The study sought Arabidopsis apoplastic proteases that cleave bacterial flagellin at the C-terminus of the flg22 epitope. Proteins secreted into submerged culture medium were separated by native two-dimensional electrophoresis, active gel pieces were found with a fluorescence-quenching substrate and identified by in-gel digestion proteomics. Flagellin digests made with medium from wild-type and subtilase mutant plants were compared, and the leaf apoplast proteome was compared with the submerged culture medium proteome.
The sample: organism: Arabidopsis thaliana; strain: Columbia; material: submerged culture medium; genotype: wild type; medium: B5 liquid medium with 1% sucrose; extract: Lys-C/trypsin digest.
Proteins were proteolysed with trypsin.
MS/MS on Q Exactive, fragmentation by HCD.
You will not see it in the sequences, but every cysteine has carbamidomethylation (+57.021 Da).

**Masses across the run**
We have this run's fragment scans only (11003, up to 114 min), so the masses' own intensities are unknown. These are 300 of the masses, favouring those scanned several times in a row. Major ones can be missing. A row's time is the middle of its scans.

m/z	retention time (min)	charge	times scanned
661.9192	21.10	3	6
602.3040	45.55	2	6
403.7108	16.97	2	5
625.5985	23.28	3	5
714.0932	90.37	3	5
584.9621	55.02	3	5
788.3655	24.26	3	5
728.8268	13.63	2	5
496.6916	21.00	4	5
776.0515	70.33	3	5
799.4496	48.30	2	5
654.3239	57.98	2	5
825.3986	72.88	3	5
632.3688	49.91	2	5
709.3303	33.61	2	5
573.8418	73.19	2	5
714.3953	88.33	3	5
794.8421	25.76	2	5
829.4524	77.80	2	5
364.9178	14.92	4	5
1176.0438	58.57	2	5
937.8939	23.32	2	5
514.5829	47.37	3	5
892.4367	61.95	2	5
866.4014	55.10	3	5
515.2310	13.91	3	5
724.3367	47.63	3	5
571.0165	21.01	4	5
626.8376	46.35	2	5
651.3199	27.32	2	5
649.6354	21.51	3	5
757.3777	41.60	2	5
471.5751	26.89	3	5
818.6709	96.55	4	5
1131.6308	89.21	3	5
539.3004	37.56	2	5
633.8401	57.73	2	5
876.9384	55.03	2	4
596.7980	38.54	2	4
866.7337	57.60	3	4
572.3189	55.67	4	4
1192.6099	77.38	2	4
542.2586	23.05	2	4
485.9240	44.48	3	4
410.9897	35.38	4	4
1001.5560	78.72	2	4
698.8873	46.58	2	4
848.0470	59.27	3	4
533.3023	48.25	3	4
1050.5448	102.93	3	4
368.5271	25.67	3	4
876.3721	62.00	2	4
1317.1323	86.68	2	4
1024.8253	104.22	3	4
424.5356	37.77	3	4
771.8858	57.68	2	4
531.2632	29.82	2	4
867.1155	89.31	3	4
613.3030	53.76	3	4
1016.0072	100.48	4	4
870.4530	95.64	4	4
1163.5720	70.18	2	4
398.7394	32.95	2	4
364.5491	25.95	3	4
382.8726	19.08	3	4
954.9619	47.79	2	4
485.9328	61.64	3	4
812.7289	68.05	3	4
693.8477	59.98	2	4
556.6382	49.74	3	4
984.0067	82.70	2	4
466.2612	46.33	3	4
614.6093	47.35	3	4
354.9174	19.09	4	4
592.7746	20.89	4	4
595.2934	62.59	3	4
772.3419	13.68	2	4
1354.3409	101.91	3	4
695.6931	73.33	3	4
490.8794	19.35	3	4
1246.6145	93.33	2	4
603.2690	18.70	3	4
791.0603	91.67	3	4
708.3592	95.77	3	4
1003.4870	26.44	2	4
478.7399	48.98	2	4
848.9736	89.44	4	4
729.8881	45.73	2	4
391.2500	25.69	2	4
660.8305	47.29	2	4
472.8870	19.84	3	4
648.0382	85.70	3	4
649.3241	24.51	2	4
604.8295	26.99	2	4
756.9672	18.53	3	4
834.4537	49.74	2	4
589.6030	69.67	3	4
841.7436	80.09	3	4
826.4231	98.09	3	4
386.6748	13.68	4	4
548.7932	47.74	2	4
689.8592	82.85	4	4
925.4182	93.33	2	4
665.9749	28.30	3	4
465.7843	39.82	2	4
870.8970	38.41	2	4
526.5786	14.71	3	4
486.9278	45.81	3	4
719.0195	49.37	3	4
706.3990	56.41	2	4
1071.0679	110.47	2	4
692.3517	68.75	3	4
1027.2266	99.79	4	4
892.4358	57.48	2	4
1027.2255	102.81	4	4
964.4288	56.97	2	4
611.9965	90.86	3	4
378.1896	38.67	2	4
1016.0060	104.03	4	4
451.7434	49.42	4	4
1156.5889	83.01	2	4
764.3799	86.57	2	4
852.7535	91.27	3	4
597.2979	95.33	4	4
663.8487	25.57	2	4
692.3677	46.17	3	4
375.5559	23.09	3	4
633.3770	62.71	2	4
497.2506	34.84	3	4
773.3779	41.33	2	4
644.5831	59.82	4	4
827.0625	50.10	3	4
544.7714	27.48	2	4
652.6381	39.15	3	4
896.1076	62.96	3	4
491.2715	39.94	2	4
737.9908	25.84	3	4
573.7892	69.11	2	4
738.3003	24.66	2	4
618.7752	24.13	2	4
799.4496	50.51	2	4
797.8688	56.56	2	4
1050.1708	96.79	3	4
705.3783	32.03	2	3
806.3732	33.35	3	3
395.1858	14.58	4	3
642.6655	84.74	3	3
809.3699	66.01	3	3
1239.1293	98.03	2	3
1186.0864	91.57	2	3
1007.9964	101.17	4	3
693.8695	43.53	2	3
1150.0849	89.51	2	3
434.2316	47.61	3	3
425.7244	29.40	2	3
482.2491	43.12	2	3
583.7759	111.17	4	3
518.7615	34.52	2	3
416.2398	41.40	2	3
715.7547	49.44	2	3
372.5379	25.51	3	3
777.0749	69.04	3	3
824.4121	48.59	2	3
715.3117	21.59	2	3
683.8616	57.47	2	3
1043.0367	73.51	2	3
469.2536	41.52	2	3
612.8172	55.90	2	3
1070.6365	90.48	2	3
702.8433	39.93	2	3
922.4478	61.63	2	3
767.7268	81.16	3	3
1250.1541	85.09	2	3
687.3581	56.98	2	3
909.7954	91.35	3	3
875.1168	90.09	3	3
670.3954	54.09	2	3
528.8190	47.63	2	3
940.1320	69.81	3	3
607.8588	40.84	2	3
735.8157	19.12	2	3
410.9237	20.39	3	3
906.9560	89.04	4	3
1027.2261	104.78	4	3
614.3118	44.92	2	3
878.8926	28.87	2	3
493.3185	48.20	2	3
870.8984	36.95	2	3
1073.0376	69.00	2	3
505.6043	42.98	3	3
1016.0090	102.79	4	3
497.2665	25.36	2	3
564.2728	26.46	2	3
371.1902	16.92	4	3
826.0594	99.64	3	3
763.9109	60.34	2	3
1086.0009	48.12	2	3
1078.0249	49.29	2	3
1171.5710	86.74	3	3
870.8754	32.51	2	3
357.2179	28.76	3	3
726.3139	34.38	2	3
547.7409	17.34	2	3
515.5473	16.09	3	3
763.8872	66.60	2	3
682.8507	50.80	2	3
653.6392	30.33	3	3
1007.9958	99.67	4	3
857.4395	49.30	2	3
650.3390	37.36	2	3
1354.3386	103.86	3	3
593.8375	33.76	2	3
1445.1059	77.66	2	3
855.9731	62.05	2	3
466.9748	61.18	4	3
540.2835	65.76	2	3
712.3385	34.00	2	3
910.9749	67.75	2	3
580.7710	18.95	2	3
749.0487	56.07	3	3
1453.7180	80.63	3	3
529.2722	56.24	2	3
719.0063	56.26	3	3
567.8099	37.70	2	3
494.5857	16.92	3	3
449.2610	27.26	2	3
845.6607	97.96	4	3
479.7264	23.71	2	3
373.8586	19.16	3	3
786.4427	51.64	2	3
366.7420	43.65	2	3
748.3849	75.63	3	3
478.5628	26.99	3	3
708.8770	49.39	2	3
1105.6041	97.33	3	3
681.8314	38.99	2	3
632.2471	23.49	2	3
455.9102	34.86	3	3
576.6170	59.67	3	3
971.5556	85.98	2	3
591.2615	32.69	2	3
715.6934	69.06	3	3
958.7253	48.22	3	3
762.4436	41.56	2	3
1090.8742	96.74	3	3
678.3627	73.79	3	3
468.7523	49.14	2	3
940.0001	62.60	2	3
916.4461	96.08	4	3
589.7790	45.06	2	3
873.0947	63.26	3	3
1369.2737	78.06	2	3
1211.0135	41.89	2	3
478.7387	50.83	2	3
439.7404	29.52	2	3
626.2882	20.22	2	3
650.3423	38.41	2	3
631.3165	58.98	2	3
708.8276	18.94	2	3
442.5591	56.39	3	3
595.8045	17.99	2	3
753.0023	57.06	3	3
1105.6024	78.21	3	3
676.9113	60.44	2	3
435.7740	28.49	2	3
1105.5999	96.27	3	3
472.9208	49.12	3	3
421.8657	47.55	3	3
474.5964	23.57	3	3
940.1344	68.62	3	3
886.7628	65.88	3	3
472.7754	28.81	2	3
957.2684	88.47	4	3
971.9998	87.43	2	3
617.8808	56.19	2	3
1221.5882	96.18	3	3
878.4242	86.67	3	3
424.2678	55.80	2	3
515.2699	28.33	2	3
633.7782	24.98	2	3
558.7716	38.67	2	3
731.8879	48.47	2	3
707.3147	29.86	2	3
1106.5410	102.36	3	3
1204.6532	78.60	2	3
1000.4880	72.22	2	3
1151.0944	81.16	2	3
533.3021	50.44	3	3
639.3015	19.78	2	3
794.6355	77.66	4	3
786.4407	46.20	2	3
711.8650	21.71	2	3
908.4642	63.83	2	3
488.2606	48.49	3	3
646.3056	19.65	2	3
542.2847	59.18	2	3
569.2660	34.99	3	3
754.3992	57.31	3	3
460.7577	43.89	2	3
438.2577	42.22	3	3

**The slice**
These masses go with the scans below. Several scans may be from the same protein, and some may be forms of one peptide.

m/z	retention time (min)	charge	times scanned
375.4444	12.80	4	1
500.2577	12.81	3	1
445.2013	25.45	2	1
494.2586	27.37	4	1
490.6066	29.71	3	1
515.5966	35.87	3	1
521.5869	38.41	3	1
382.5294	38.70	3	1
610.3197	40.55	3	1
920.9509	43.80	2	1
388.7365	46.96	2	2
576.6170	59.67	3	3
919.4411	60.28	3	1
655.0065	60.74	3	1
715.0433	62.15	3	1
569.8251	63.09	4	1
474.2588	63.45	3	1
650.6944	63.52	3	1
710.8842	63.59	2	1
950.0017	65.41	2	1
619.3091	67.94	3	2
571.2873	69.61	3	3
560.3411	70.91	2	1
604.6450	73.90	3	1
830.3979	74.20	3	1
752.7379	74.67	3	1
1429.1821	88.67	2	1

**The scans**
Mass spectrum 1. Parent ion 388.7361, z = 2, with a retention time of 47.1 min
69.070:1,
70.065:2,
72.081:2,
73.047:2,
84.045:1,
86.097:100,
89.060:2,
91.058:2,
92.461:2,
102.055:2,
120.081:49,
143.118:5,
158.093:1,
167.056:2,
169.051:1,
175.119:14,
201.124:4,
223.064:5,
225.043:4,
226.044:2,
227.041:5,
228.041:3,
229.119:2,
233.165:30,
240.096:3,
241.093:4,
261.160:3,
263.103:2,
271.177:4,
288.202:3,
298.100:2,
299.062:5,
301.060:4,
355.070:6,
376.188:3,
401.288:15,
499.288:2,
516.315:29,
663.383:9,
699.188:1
Call: LFALANK
Chance of being right: 0.20
Runners-up: IFALANK, 0.20; none of these, 0.60
The I/L forms fit the peaks equally well.
Source protein: Kinesin-like protein KIN-14Q (KIN14Q, F4IBQ9, Arabidopsis thaliana), if the peptide is right
Fragment ions, taking the likeliest candidate:
mz,ion
663.383,y6+
261.160,b2+
516.315,b5+
499.288,y5-NH3+
233.165,a2+
86.097,imm(L/I)
120.081,imm(F)

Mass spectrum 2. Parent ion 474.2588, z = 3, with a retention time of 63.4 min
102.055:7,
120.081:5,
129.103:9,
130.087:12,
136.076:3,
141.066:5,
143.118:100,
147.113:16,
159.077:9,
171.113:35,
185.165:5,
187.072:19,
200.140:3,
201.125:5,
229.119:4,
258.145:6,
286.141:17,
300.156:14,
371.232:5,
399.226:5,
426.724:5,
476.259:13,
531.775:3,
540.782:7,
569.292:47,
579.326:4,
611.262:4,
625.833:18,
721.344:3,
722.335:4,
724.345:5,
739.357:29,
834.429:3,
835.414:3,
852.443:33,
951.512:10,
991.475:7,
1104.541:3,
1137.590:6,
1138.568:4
Call: GLIGEVICRFEK
Chance of being right: 0.99
Source protein: Nucleoside diphosphate kinase 1 (NDK1, P39207, Arabidopsis thaliana)
Fragment ions:
mz,ion
147.113,y1+
579.326,y4+
739.357,y5+
852.443,y6+
426.724,y6++
951.512,y7+
476.259,y7++
540.782,y8++
569.292,y9++
625.833,y10++
171.113,b2+
129.103,y1-H2O+
130.087,y1-NH3+
258.145,y2-H2O+
721.344,y5-H2O+
722.335,y5-NH3+
834.429,y6-H2O+
835.414,y6-NH3+
531.775,y8-H2O++
143.118,a2+
159.077,int. GE-CO
187.072,int. GE
201.125,int. EV-CO
229.119,int. EV
286.141,int. GEV
300.156,int. IGE
399.226,int. IGEV
102.055,imm(E)
120.081,imm(F)

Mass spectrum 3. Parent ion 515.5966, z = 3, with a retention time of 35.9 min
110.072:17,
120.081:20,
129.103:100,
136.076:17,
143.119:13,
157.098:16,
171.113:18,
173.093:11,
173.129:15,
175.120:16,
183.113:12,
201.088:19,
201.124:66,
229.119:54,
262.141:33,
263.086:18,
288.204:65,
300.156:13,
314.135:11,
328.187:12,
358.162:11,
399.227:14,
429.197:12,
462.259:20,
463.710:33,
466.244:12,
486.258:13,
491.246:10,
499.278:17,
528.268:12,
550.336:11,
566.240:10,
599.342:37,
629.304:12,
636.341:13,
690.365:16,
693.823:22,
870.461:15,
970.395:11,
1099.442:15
Call: VEVAEEPTDITVKD
Chance of being right: 0.99
Source protein: F20B24.1 (Q9SGZ2, Arabidopsis thaliana)
Fragment ions:
mz,ion
262.141,y2+
462.259,y4+
690.365,y6+
229.119,b2+
328.187,b3+
399.227,b4+
528.268,b5+
870.461,y8-H2O+
201.124,a2+
300.156,int. EVA
314.135,int. PTD
429.197,int. EVAE

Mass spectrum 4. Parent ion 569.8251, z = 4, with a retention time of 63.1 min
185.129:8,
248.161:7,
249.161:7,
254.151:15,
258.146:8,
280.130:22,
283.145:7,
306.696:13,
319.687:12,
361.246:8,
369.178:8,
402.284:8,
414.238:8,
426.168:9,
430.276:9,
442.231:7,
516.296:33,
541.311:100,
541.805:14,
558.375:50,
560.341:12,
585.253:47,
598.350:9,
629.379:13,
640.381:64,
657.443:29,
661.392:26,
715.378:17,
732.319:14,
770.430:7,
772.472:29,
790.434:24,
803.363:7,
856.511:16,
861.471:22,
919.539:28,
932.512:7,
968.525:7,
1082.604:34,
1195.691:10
Call: GIRVDVPSSGLIYFDVGVVRK
Chance of being right: 0.99
Source protein: hypothetical protein (AT9943_LOCUS10384, A0A7G2EM64, Arabidopsis thaliana)
Fragment ions:
mz,ion
402.284,y3+
558.375,y5+
657.443,y6+
772.472,y7+
919.539,y8+
1082.604,y9+
541.805,y9++
1195.691,y10+
598.350,y10++
770.430,y14++
541.311,b5+
640.381,b6+
968.525,b10+
258.146,int. SGL
426.168,int. YFD
442.231,int. PSSGL

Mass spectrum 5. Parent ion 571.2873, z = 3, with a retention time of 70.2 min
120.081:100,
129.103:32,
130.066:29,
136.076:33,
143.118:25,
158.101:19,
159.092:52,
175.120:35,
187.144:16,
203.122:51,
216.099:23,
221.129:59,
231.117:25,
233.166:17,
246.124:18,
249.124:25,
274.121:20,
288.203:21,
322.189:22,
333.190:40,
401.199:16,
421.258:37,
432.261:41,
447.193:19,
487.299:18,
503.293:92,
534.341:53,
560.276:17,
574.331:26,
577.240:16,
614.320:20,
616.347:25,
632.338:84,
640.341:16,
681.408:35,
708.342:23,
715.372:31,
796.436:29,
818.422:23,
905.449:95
Call: TFMTNLVSWEAVSAR
Chance of being right: 0.99
Source protein: Superoxide dismutase [Fe] 1, chloroplastic (FSD1, P21276, Arabidopsis thaliana)
Fragment ions:
mz,ion
175.120,y1+
333.190,y3+
432.261,y4+
503.293,y5+
632.338,y6+
818.422,y7+
905.449,y8+
249.124,b2+
708.342,b6+
614.320,y6-H2O+
401.199,y7-NH3++
231.117,b2-H2O+
577.240,b5-H2O+
221.129,a2+
216.099,int. TN
246.124,int. SW-CO
274.121,int. SW
120.081,imm(F)
159.092,imm(W)

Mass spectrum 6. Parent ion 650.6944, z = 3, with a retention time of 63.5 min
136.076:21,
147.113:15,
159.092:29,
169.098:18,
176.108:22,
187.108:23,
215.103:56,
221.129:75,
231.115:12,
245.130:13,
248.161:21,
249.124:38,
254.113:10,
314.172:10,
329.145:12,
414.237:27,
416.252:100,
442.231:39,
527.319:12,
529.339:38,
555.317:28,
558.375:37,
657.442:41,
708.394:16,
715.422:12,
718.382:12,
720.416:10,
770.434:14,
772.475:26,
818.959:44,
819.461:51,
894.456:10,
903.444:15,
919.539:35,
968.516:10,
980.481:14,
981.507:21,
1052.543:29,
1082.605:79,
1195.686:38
Against scan 4, this peptide measures about 326.21 Da lighter. The peaks in common include that scan's y5+, y6+, y7+, y8+, y9+, y10+ and y14++. Moved by the same mass: that scan's b5+ to 215.103 (b2+ here), b6+ to 314.172 (b3+ here).
Call: VDVPSSGLIYFDVGVVRK
Chance of being right: 0.99
Source protein: hypothetical protein (AT9943_LOCUS10384, A0A7G2EM64, Arabidopsis thaliana)
Fragment ions:
mz,ion
147.113,y1+
558.375,y5+
657.442,y6+
772.475,y7+
919.539,y8+
1082.605,y9+
1195.686,y10+
770.434,y14++
818.959,y15++
215.103,b2+
314.172,b3+
187.108,a2+
329.145,int. PSSG
442.231,int. PSSGL
555.317,int. PSSGLI
136.076,imm(Y)
819.461,y15++ iso1

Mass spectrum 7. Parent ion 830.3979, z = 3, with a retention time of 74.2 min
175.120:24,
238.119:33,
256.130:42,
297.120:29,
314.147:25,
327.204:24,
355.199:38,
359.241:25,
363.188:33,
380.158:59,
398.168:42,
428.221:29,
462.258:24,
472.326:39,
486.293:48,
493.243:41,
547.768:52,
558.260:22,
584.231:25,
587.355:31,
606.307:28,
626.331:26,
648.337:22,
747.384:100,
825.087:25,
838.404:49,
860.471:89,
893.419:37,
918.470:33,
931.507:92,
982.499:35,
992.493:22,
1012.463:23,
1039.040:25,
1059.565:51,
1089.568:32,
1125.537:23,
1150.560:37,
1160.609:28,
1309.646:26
Call: FSYGEPMTVESTTQALCDLALR
Chance of being right: 0.99
Source protein: Proteasome subunit alpha type-5-B (PAE2, Q42134, Arabidopsis thaliana) (or a close relative)
Fragment ions:
mz,ion
175.120,y1+
359.241,y3+
472.326,y4+
587.355,y5+
747.384,y6+
860.471,y7+
931.507,y8+
1059.565,y9+
1160.609,y10+
398.168,b3+
584.231,b5+
380.158,b3-H2O+
558.260,int. PMTVE

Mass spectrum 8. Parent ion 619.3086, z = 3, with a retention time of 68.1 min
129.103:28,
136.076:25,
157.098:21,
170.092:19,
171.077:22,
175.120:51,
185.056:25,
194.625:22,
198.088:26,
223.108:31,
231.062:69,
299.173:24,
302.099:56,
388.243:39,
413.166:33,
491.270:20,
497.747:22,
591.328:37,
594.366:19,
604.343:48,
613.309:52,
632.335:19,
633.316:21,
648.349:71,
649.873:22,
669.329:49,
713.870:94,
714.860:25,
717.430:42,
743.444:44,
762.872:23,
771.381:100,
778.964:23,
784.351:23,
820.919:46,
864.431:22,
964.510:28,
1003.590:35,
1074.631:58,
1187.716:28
Call: QSVDMNSIAFLFDGRR
Chance of being right: 0.99
Source protein: Small ubiquitin-related modifier 1 (SUMO1, P55852, Arabidopsis thaliana)
Fragment ions:
mz,ion
175.120,y1+
388.243,y3+
194.625,y3++
491.270,y8++
591.328,y10++
648.349,y11++
713.870,y12++
771.381,y13++
820.919,y14++
864.431,y15++
632.335,y5-H2O+
633.316,y5-NH3+
964.510,y8-NH3+
762.872,y13-NH3++
198.088,b2-H2O+
413.166,b4-NH3+
613.309,prec-H2O+++

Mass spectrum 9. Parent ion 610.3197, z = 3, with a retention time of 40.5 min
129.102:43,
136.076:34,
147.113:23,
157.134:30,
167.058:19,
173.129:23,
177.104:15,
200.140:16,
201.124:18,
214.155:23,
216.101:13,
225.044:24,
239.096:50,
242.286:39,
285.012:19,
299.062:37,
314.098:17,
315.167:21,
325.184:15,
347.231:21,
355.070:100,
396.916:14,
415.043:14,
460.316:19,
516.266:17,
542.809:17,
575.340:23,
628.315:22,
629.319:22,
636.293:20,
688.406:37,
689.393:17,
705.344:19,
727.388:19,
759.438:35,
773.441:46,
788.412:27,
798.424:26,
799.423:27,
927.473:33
Call: WGRVEVAEEPTDITVK
Chance of being right: 0.99
Source protein: F20B24.1 (Q9SGZ2, Arabidopsis thaliana)
Fragment ions:
mz,ion
147.113,y1+
347.231,y3+
460.316,y4+
575.340,y5+
773.441,y7+
516.266,y9++
628.315,b5+
727.388,b6+
798.424,b7+
927.473,b8+
129.102,y1-H2O+
799.423,b7+ iso1

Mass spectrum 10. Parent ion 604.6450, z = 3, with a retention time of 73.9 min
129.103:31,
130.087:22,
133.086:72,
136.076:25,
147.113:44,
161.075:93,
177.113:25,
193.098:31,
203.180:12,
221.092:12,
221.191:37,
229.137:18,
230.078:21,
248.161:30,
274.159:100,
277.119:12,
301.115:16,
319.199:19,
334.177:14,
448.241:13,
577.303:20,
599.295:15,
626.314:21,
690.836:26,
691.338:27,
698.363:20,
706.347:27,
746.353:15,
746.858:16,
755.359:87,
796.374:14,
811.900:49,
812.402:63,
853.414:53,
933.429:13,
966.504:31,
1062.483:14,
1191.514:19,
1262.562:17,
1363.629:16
Call: GYLVNDAIIFEAEMVK
Chance of being right: 0.90
Source protein: TRAF-like family protein (At5g26280, A0A1P8BA53, Arabidopsis thaliana)
Fragment ions:
mz,ion
147.113,y1+
577.303,y5+
706.347,y6+
853.414,y7+
966.504,y8+
221.092,b2+
334.177,b3+
129.103,y1-H2O+
130.087,y1-NH3+
193.098,a2+
301.115,int. NDA
136.076,imm(Y)

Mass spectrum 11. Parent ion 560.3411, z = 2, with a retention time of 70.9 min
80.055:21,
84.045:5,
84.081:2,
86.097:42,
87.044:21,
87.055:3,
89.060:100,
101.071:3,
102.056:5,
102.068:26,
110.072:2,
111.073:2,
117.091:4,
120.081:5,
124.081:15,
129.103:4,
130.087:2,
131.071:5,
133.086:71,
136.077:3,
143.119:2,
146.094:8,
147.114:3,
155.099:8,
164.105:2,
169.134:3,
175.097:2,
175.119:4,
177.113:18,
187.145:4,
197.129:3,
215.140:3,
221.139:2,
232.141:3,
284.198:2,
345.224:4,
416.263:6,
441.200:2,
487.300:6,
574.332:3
Call: no reliable match

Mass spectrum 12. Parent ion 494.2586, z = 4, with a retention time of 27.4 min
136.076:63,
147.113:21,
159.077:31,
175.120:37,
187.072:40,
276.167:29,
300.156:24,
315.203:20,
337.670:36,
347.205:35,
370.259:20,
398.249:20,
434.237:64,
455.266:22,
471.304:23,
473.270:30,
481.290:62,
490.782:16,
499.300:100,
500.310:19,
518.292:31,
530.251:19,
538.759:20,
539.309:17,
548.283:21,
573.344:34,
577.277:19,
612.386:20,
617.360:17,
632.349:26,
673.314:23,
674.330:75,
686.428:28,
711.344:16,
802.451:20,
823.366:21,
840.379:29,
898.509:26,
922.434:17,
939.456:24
Call: ARGITINTAHVEYNSATR
Chance of being right: 0.99
Source protein: Elongation factor Tu (tuf, Q889X3, Pseudomonas syringae)
Fragment ions:
mz,ion
175.120,y1+
276.167,y2+
347.205,y3+
434.237,y4+
548.283,y5+
711.344,y6+
840.379,y7+
939.456,y8+
538.759,y9++
398.249,b4+
499.300,b5+
612.386,b6+
898.509,b9+
518.292,b10++
632.349,b12++
823.366,y7-NH3+
922.434,y8-NH3+
530.251,y9-NH3++
673.314,y12-NH3++
481.290,b5-H2O+
370.259,a4+
471.304,a5+
159.077,int. SA
136.076,imm(Y)

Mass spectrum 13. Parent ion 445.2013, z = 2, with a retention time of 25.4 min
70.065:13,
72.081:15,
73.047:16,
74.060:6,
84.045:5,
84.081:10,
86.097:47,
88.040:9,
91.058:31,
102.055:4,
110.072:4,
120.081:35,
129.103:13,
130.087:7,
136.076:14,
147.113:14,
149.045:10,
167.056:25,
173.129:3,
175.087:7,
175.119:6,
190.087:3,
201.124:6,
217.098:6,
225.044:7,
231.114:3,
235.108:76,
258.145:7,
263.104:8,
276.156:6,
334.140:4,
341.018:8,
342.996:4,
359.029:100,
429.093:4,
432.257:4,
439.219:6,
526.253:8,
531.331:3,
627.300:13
Call: DFTSYEK
Chance of being right: 0.99
Source protein: Superoxide dismutase [Fe] 1, chloroplastic (FSD1, P21276, Arabidopsis thaliana)
Fragment ions:
mz,ion
147.113,y1+
276.156,y2+
439.219,y3+
526.253,y4+
627.300,y5+
263.104,b2+
129.103,y1-H2O+
130.087,y1-NH3+
258.145,y2-H2O+
88.040,a1+
235.108,a2+
74.060,imm(T)
84.045,imm(E-H2O)
84.081,imm(K-NH3)
102.055,imm(E)
120.081,imm(F)
136.076,imm(Y)

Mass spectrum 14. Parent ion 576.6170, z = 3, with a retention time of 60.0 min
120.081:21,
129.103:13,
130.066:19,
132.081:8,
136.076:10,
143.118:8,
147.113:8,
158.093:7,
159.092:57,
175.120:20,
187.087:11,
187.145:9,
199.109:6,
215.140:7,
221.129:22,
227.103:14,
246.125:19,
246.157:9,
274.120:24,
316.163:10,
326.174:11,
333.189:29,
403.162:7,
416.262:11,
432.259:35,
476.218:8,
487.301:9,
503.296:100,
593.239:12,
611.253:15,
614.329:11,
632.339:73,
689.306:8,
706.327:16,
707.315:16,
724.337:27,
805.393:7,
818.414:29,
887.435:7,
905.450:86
Compared with scan 5, this peptide measures about 15.99 Da heavier. Recurring here: that scan's y1+, y3+, y4+, y5+, y6+, y7+ and y8+. Moved by the same mass: that scan's b6+ to 724.337.
Call: TFM(+15.99)TNLVSWEAVSAR
Chance of being right: 0.99
Source protein: Superoxide dismutase [Fe] 1, chloroplastic (FSD1, P21276, Arabidopsis thaliana)
Fragment ions:
mz,ion
175.120,y1+
246.157,y2+
333.189,y3+
432.259,y4+
503.296,y5+
632.339,y6+
818.414,y7+
905.450,y8+
611.253,b5+
724.337,b6+
158.093,y1-NH3+
316.163,y3-NH3+
614.329,y6-H2O+
887.435,y8-H2O+
593.239,b5-H2O+
706.327,b6-H2O+
707.315,b6-NH3+
805.393,b7-H2O+
221.129,a2+
246.125,int. SW-CO
274.120,int. SW
403.162,int. SWE
476.218,int. M(+15.99)TNL
120.081,imm(F)
159.092,imm(W)

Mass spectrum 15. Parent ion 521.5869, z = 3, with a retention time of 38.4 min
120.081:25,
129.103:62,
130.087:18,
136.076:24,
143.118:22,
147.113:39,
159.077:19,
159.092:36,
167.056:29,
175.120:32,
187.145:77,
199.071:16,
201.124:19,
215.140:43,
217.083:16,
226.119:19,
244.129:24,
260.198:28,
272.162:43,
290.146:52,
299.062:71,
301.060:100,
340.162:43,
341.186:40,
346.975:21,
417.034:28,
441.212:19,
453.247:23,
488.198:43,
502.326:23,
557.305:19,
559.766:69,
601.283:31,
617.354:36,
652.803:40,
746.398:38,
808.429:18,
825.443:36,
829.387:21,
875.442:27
Call: KDEDLSEEDLELK
Chance of being right: 0.99
Source protein: 26S proteasome non-ATPase regulatory subunit 2 homolog A (RPN1A, Q9SIV2, Arabidopsis thaliana)
Fragment ions:
mz,ion
147.113,y1+
260.198,y2+
502.326,y4+
617.354,y5+
746.398,y6+
875.442,y7+
244.129,b2+
488.198,b4+
601.283,b5+
129.103,y1-H2O+
130.087,y1-NH3+
226.119,b2-H2O+

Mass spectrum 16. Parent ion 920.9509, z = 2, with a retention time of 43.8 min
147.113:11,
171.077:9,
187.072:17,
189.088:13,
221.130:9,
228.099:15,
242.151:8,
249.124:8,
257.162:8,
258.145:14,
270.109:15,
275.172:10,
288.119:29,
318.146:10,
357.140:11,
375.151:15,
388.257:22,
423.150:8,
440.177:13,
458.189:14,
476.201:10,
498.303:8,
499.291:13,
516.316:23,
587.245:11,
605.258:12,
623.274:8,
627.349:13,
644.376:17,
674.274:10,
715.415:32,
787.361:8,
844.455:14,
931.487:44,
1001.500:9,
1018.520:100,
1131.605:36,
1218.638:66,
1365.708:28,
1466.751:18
Call: STGETFSLSSEAQQLQK
Chance of being right: 0.99
Source protein: Negative regulator of flagellin synthesis (PSPTO_1925, Q885B0, Pseudomonas syringae)
Fragment ions:
mz,ion
147.113,y1+
275.172,y2+
388.257,y3+
516.316,y4+
644.376,y5+
715.415,y6+
844.455,y7+
931.487,y8+
1018.520,y9+
1131.605,y10+
1218.638,y11+
1365.708,y12+
1466.751,y13+
189.088,b2+
375.151,b4+
476.201,b5+
623.274,b6+
257.162,y2-H2O+
258.145,y2-NH3+
498.303,y4-H2O+
499.291,y4-NH3+
627.349,y5-NH3+
1001.500,y9-NH3+
171.077,b2-H2O+
228.099,b3-H2O+
357.140,b4-H2O+
458.189,b5-H2O+
605.258,b6-H2O+
187.072,int. GE
221.130,int. TF-CO
242.151,int. QL
249.124,int. TF
270.109,int. TGE-H2O
288.119,int. TGE

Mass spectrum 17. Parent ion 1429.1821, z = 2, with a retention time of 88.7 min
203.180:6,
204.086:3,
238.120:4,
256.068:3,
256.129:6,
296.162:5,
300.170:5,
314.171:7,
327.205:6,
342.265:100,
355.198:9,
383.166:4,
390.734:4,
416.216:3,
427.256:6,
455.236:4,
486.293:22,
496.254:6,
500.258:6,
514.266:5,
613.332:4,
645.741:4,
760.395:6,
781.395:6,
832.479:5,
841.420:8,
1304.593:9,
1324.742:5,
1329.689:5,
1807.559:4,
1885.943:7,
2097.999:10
Call: EIALWFPDGPVNWQSSVHPWVYET
Chance of being right: 0.60
Runners-up: none of these, 0.40
Source protein: Nucleoside diphosphate kinase 1 (NDK1, P39207, Arabidopsis thaliana), if the peptide is right
Fragment ions:
mz,ion
2097.999,y18+
314.171,b3+
427.256,b4+
613.332,b5+
760.395,b6+
296.162,b3-H2O+

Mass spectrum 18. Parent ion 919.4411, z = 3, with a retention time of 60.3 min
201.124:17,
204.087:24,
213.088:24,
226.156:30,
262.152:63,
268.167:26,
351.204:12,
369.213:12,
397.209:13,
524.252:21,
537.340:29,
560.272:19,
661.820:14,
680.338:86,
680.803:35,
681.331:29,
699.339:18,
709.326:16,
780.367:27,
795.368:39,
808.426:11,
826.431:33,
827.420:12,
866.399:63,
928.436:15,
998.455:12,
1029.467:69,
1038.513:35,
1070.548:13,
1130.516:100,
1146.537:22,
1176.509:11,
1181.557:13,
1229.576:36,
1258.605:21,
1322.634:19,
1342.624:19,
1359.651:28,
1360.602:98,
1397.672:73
Call: DSSPKPITPDYGTPAVTYADGVFDSR
Chance of being right: 0.90
Source protein: Alpha/beta-Hydrolases superfamily protein (MAB16.20, F4K2Y3, Arabidopsis thaliana)
Fragment ions:
mz,ion
262.152,y2+
524.252,y4+
680.338,y6+
795.368,y7+
866.399,y8+
1029.467,y9+
1130.516,y10+
1229.576,y11+
1397.672,y13+
699.339,y13++
826.431,b8+
1038.513,b10+
1258.605,b12+
1359.651,b13+
808.426,b8-H2O+
1342.624,b13-NH3+
1181.557,b23-H2O++
201.124,int. VT
213.088,int. PD
226.156,int. PK
268.167,int. PAV
369.213,int. TPAV
537.340,int. PKPIT

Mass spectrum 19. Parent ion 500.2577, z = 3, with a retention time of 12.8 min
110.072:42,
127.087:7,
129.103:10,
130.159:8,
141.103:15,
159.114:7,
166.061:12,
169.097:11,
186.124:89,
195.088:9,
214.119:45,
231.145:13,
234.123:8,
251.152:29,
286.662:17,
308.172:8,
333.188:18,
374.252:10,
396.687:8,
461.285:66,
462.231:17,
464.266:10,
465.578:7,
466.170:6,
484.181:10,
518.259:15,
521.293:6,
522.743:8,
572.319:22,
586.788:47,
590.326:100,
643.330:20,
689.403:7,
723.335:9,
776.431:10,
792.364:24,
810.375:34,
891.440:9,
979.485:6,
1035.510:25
Call: NVIHGSDSVESARK
Chance of being right: 0.99
Source protein: Nucleoside diphosphate kinase 1 (NDK1, P39207, Arabidopsis thaliana)
Fragment ions:
mz,ion
374.252,y3+
461.285,y4+
231.145,y4++
590.326,y5+
776.431,y7+
1035.510,y10+
518.259,y10++
586.788,y11++
643.330,y12++
214.119,b2+
464.266,b4+
810.375,b8+
129.103,y1-H2O+
572.319,y5-H2O+
286.662,y5-H2O++
792.364,b8-H2O+
396.687,b8-H2O++
186.124,a2+
195.088,int. HG
251.152,int. IH
308.172,int. IHG
110.072,imm(H)

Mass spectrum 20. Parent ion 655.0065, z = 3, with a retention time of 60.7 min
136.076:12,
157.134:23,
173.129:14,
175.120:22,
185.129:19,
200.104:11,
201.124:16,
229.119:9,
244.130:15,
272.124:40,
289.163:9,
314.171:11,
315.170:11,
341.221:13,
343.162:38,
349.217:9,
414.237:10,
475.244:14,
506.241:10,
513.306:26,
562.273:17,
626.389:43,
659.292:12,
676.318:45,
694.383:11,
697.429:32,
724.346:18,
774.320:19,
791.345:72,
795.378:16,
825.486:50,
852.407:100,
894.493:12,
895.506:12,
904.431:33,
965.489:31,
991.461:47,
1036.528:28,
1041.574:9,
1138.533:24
Call: KGDIVLAQFSLDNSWNR
Chance of being right: 0.99
Source protein: Ribonuclease TUDOR 2 (TSN2, Q9FLT0, Arabidopsis thaliana)
Fragment ions:
mz,ion
175.120,y1+
289.163,y2+
475.244,y3+
562.273,y4+
676.318,y5+
791.345,y6+
904.431,y7+
991.461,y8+
1138.533,y9+
414.237,b4+
513.306,b5+
626.389,b6+
697.429,b7+
349.217,b7++
825.486,b8+
659.292,y5-NH3+
774.320,y6-NH3+
1041.574,b10-H2O+
157.134,int. LA-CO
173.129,int. SL-CO
185.129,int. LA
200.104,int. AQ
201.124,int. SL
229.119,int. DI
Likely co-fragmented peptide: DGVAIGAFAAMER, charge 2, m/z 654.32; its peaks: b3+ 272.124, b4+ 343.162, y4+ 506.241, y6+ 724.346, y8+ 852.407, y9+ 965.489, y10+ 1036.528

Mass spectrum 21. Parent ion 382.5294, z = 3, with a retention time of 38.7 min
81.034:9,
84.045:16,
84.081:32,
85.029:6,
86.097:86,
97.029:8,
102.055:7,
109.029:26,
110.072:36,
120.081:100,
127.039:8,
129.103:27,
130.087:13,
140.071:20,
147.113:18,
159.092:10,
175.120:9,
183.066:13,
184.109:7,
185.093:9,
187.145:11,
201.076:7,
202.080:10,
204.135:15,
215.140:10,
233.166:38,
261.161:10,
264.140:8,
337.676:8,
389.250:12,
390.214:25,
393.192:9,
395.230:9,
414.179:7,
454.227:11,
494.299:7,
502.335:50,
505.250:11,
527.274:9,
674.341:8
Call: QTLEFHWGK
Chance of being right: 0.99
Source protein: Superoxide dismutase [Fe] 1, chloroplastic (FSD1, P21276, Arabidopsis thaliana)
Fragment ions:
mz,ion
147.113,y1+
204.135,y2+
390.214,y3+
527.274,y4+
264.140,y4++
674.341,y5+
337.676,y5++
129.103,y1-H2O+
130.087,y1-NH3+
393.192,y6-H2O++
454.227,b4-H2O+
187.145,int. TL-CO
215.140,int. TL
414.179,int. EFH
84.045,imm(E-H2O)
84.081,imm(K-NH3)
86.097,imm(L/I)
102.055,imm(E)
110.072,imm(H)
120.081,imm(F)
159.092,imm(W)

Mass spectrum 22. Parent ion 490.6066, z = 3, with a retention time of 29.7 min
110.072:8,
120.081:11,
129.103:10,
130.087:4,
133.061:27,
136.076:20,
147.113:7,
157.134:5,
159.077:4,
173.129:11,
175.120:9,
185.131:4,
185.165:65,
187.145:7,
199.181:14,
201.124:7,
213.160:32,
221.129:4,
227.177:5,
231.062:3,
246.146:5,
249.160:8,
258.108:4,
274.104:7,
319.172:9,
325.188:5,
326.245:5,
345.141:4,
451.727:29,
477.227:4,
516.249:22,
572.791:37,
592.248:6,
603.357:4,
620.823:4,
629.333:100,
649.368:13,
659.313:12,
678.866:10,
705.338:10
Call: LVLLESRPNESGR
Chance of being right: 0.99
Source protein: Alpha/beta-Hydrolases superfamily protein (MAB16.20, F4K2Y3, Arabidopsis thaliana)
Fragment ions:
mz,ion
175.120,y1+
319.172,y3+
659.313,y6+
451.727,y8++
516.249,y9++
572.791,y10++
629.333,y11++
678.866,y12++
213.160,b2+
326.245,b3+
620.823,y11-NH3++
185.165,a2+
199.181,int. LL-CO
227.177,int. LL
274.104,int. ESG

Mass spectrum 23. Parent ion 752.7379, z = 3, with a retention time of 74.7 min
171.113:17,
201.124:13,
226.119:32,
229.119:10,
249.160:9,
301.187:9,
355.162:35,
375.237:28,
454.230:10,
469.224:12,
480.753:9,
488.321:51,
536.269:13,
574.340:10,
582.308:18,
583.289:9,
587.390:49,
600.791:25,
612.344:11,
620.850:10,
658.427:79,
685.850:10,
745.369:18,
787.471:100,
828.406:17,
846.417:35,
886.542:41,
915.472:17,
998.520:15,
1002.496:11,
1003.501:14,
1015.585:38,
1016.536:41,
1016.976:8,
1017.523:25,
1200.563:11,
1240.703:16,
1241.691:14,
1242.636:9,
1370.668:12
Call: VAPAYHLYTPQEVEAVISRL
Chance of being right: 0.99
Source protein: Proteasome subunit alpha type-5-B (PAE2, Q42134, Arabidopsis thaliana)
Fragment ions:
mz,ion
375.237,y3+
488.321,y4+
587.390,y5+
658.427,y6+
787.471,y7+
886.542,y8+
1015.585,y9+
1240.703,y11+
620.850,y11++
171.113,b2+
915.472,b8+
1016.536,b9+
1370.668,b12+
685.850,b12++
612.344,y11-NH3++
998.520,b9-H2O+
201.124,int. IS
226.119,int. PQ
229.119,int. EV
355.162,int. PQE
454.230,int. PQEV
469.224,int. PAYH
582.308,int. PAYHL
745.369,int. PAYHLY

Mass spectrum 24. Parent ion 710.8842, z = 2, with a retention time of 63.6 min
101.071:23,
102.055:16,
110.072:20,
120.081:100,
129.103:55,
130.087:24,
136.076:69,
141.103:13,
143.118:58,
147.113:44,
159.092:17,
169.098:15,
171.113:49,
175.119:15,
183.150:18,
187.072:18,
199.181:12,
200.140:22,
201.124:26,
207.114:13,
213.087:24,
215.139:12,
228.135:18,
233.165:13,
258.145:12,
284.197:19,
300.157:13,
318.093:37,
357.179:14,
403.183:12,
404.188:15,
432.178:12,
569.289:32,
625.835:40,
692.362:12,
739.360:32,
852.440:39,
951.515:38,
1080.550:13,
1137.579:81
Same neutral mass as scan 2, in a different charge state and at about the same time. Shared peaks include scan 2's b2+, y1+, y5+, y6+, y7+, y9++ and y10++.
Call: GLIGEVICRFEK
Chance of being right: 0.99
Source protein: Nucleoside diphosphate kinase 1 (NDK1, P39207, Arabidopsis thaliana)
Fragment ions:
mz,ion
147.113,y1+
739.360,y5+
852.440,y6+
951.515,y7+
1080.550,y8+
1137.579,y9+
569.289,y9++
625.835,y10++
171.113,b2+
284.197,b3+
129.103,y1-H2O+
130.087,y1-NH3+
258.145,y2-H2O+
143.118,a2+
187.072,int. GE
300.157,int. IGE
102.055,imm(E)
120.081,imm(F)

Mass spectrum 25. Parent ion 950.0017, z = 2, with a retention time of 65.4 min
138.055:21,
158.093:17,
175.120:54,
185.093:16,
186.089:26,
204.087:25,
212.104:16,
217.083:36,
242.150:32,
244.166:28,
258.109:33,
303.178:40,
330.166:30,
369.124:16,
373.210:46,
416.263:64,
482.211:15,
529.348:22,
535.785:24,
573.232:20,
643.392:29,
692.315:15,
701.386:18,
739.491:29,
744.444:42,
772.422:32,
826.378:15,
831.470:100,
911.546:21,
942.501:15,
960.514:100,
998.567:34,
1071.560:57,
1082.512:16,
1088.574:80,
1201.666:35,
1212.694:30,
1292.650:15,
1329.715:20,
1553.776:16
Call: STSPWQTLSGDAPLVIAR
Chance of being right: 0.90
Source protein: Protein SUPPRESSOR OF NPR1-1 CONSTITUTIVE 4 (LRK10L-2.6, D7SFH9, Arabidopsis thaliana)
Fragment ions:
mz,ion
175.120,y1+
739.491,y7+
911.546,y9+
998.567,y10+
1212.694,y12+
158.093,y1-NH3+
258.109,b3-H2O+

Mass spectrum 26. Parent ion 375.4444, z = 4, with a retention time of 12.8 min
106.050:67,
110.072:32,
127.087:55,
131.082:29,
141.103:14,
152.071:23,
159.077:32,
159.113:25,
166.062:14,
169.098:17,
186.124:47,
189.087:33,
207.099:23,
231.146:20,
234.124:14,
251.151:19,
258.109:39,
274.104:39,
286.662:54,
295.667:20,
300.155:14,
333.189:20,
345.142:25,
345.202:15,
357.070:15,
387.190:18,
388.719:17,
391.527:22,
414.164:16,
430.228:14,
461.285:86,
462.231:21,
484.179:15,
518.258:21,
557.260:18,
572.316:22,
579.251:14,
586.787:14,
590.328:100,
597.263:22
The same neutral mass as scan 19, in a different charge state and at about the same time. Shared peaks include scan 19's y4+, y4++, y5+, y10++ and y11++.
Call: NVIHGSDSVESARK
Chance of being right: 0.90
Source protein: Nucleoside diphosphate kinase 1 (NDK1, P39207, Arabidopsis thaliana)
Fragment ions:
mz,ion
461.285,y4+
231.146,y4++
590.328,y5+
295.667,y5++
345.202,y6++
388.719,y7++
518.258,y10++
586.787,y11++
391.527,y11+++
572.316,y5-H2O+
286.662,y5-H2O++
186.124,a2+
131.082,int. SA-CO
159.077,int. SA
251.151,int. IH
387.190,int. VESA
110.072,imm(H)

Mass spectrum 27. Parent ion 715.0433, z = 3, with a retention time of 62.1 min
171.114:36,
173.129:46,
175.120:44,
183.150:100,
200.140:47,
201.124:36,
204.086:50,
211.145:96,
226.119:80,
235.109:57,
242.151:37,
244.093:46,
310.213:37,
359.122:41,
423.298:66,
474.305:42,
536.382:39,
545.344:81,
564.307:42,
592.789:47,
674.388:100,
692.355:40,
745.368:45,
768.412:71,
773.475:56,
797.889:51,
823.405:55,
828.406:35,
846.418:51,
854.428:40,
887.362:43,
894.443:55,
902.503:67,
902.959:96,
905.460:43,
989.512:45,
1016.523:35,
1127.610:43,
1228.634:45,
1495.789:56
Against scan 23, the neutral mass is about 113.08 Da lighter. Shared peaks include scan 23's b2+ and b9+. Moved by the same mass: scan 23's y5+ to 474.305 (y4+ here), y6+ to 545.344 (y5+ here), y7+ to 674.388 (y6+ here), y9+ to 902.503 (y8+ here), y11+ to 1127.610 (y10+ here).
Call: VAPAYHLYTPQEVEAVISR
Chance of being right: 0.99
Source protein: Proteasome subunit alpha type-5-B (PAE2, Q42134, Arabidopsis thaliana)
Fragment ions:
mz,ion
175.120,y1+
474.305,y4+
545.344,y5+
674.388,y6+
902.503,y8+
1127.610,y10+
564.307,y10++
902.959,y15++
171.114,b2+
1016.523,b9+
894.443,y15-NH3++
745.368,int. PAYHLY

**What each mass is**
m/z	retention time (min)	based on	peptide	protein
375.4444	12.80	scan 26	NVIHGSDSVESARK	NDK1
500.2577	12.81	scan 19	NVIHGSDSVESARK	NDK1
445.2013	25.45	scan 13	DFTSYEK	FSD1
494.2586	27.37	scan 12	ARGITINTAHVEYNSATR	tuf
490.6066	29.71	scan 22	LVLLESRPNESGR	MAB16.20
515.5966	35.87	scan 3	VEVAEEPTDITVKD	F20B24.1 (Q9SGZ2)
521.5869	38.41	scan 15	KDEDLSEEDLELK	RPN1A
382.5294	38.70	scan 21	QTLEFHWGK	FSD1
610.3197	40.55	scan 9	WGRVEVAEEPTDITVK	F20B24.1 (Q9SGZ2)
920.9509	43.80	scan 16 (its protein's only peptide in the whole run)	STGETFSLSSEAQQLQK	Negative regulator of flagellin synthesis (Q885B0) (rests on one peptide)
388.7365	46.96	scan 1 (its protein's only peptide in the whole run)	LFALANK (only a guess)	KIN14Q, if the peptide is right (rests on one peptide)
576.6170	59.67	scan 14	TFM(+15.99)TNLVSWEAVSAR	FSD1
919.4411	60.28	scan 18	DSSPKPITPDYGTPAVTYADGVFDSR	MAB16.20
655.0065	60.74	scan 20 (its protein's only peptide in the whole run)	KGDIVLAQFSLDNSWNR	TSN2 (rests on one peptide)
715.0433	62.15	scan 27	VAPAYHLYTPQEVEAVISR	PAE2
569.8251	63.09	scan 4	GIRVDVPSSGLIYFDVGVVRK	hypothetical protein (A0A7G2EM64)
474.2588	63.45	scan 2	GLIGEVICRFEK	NDK1
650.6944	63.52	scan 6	VDVPSSGLIYFDVGVVRK	hypothetical protein (A0A7G2EM64)
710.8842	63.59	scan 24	GLIGEVICRFEK	NDK1
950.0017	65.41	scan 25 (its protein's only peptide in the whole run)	STSPWQTLSGDAPLVIAR	LRK10L-2.6 (rests on one peptide)
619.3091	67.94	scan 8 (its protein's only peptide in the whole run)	QSVDMNSIAFLFDGRR	SUMO1 (rests on one peptide)
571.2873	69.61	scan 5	TFMTNLVSWEAVSAR	FSD1
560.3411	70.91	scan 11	unknown	-
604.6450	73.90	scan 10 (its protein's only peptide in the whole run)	GYLVNDAIIFEAEMVK	TRAF-like family protein (A0A1P8BA53) (rests on one peptide)
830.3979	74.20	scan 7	FSYGEPMTVESTTQALCDLALR	PAE2 (or a close relative)
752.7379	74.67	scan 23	VAPAYHLYTPQEVEAVISRL	PAE2
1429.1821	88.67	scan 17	EIALWFPDGPVNWQSSVHPWVYET (uncertain)	NDK1, if the peptide is right

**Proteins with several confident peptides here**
- Scans 2, 19, 24 and 26: 2 peptides of Nucleoside diphosphate kinase 1 (NDK1, P39207, Arabidopsis thaliana). These scans cover residues 16-27 and 112-125 of its 149 residues. Scan 17 may belong here too.
- Scans 3 and 9: 2 peptides of F20B24.1 (Q9SGZ2, Arabidopsis thaliana). These scans cover residues 149-165 of its 181 residues.
- Scans 4 and 6: 2 peptides of hypothetical protein (AT9943_LOCUS10384, A0A7G2EM64, Arabidopsis thaliana). These scans cover residues 111-131 of its 169 residues.
- Scans 5, 13, 14 and 21: 3 peptides of Superoxide dismutase [Fe] 1, chloroplastic (FSD1, P21276, Arabidopsis thaliana). These scans cover residues 30-38, 113-119 and 189-203 of its 212 residues.
- Scans 7, 23 and 27: 3 peptides of Proteasome subunit alpha type-5-B (PAE2, Q42134, Arabidopsis thaliana). These scans cover residues 101-122 and 218-237 of its 237 residues. 1 of the peptides could also come from a close relative.
- Scans 18 and 22: 2 peptides of Alpha/beta-Hydrolases superfamily protein (MAB16.20, F4K2Y3, Arabidopsis thaliana). These scans cover residues 102-114 and 173-198 of its 730 residues.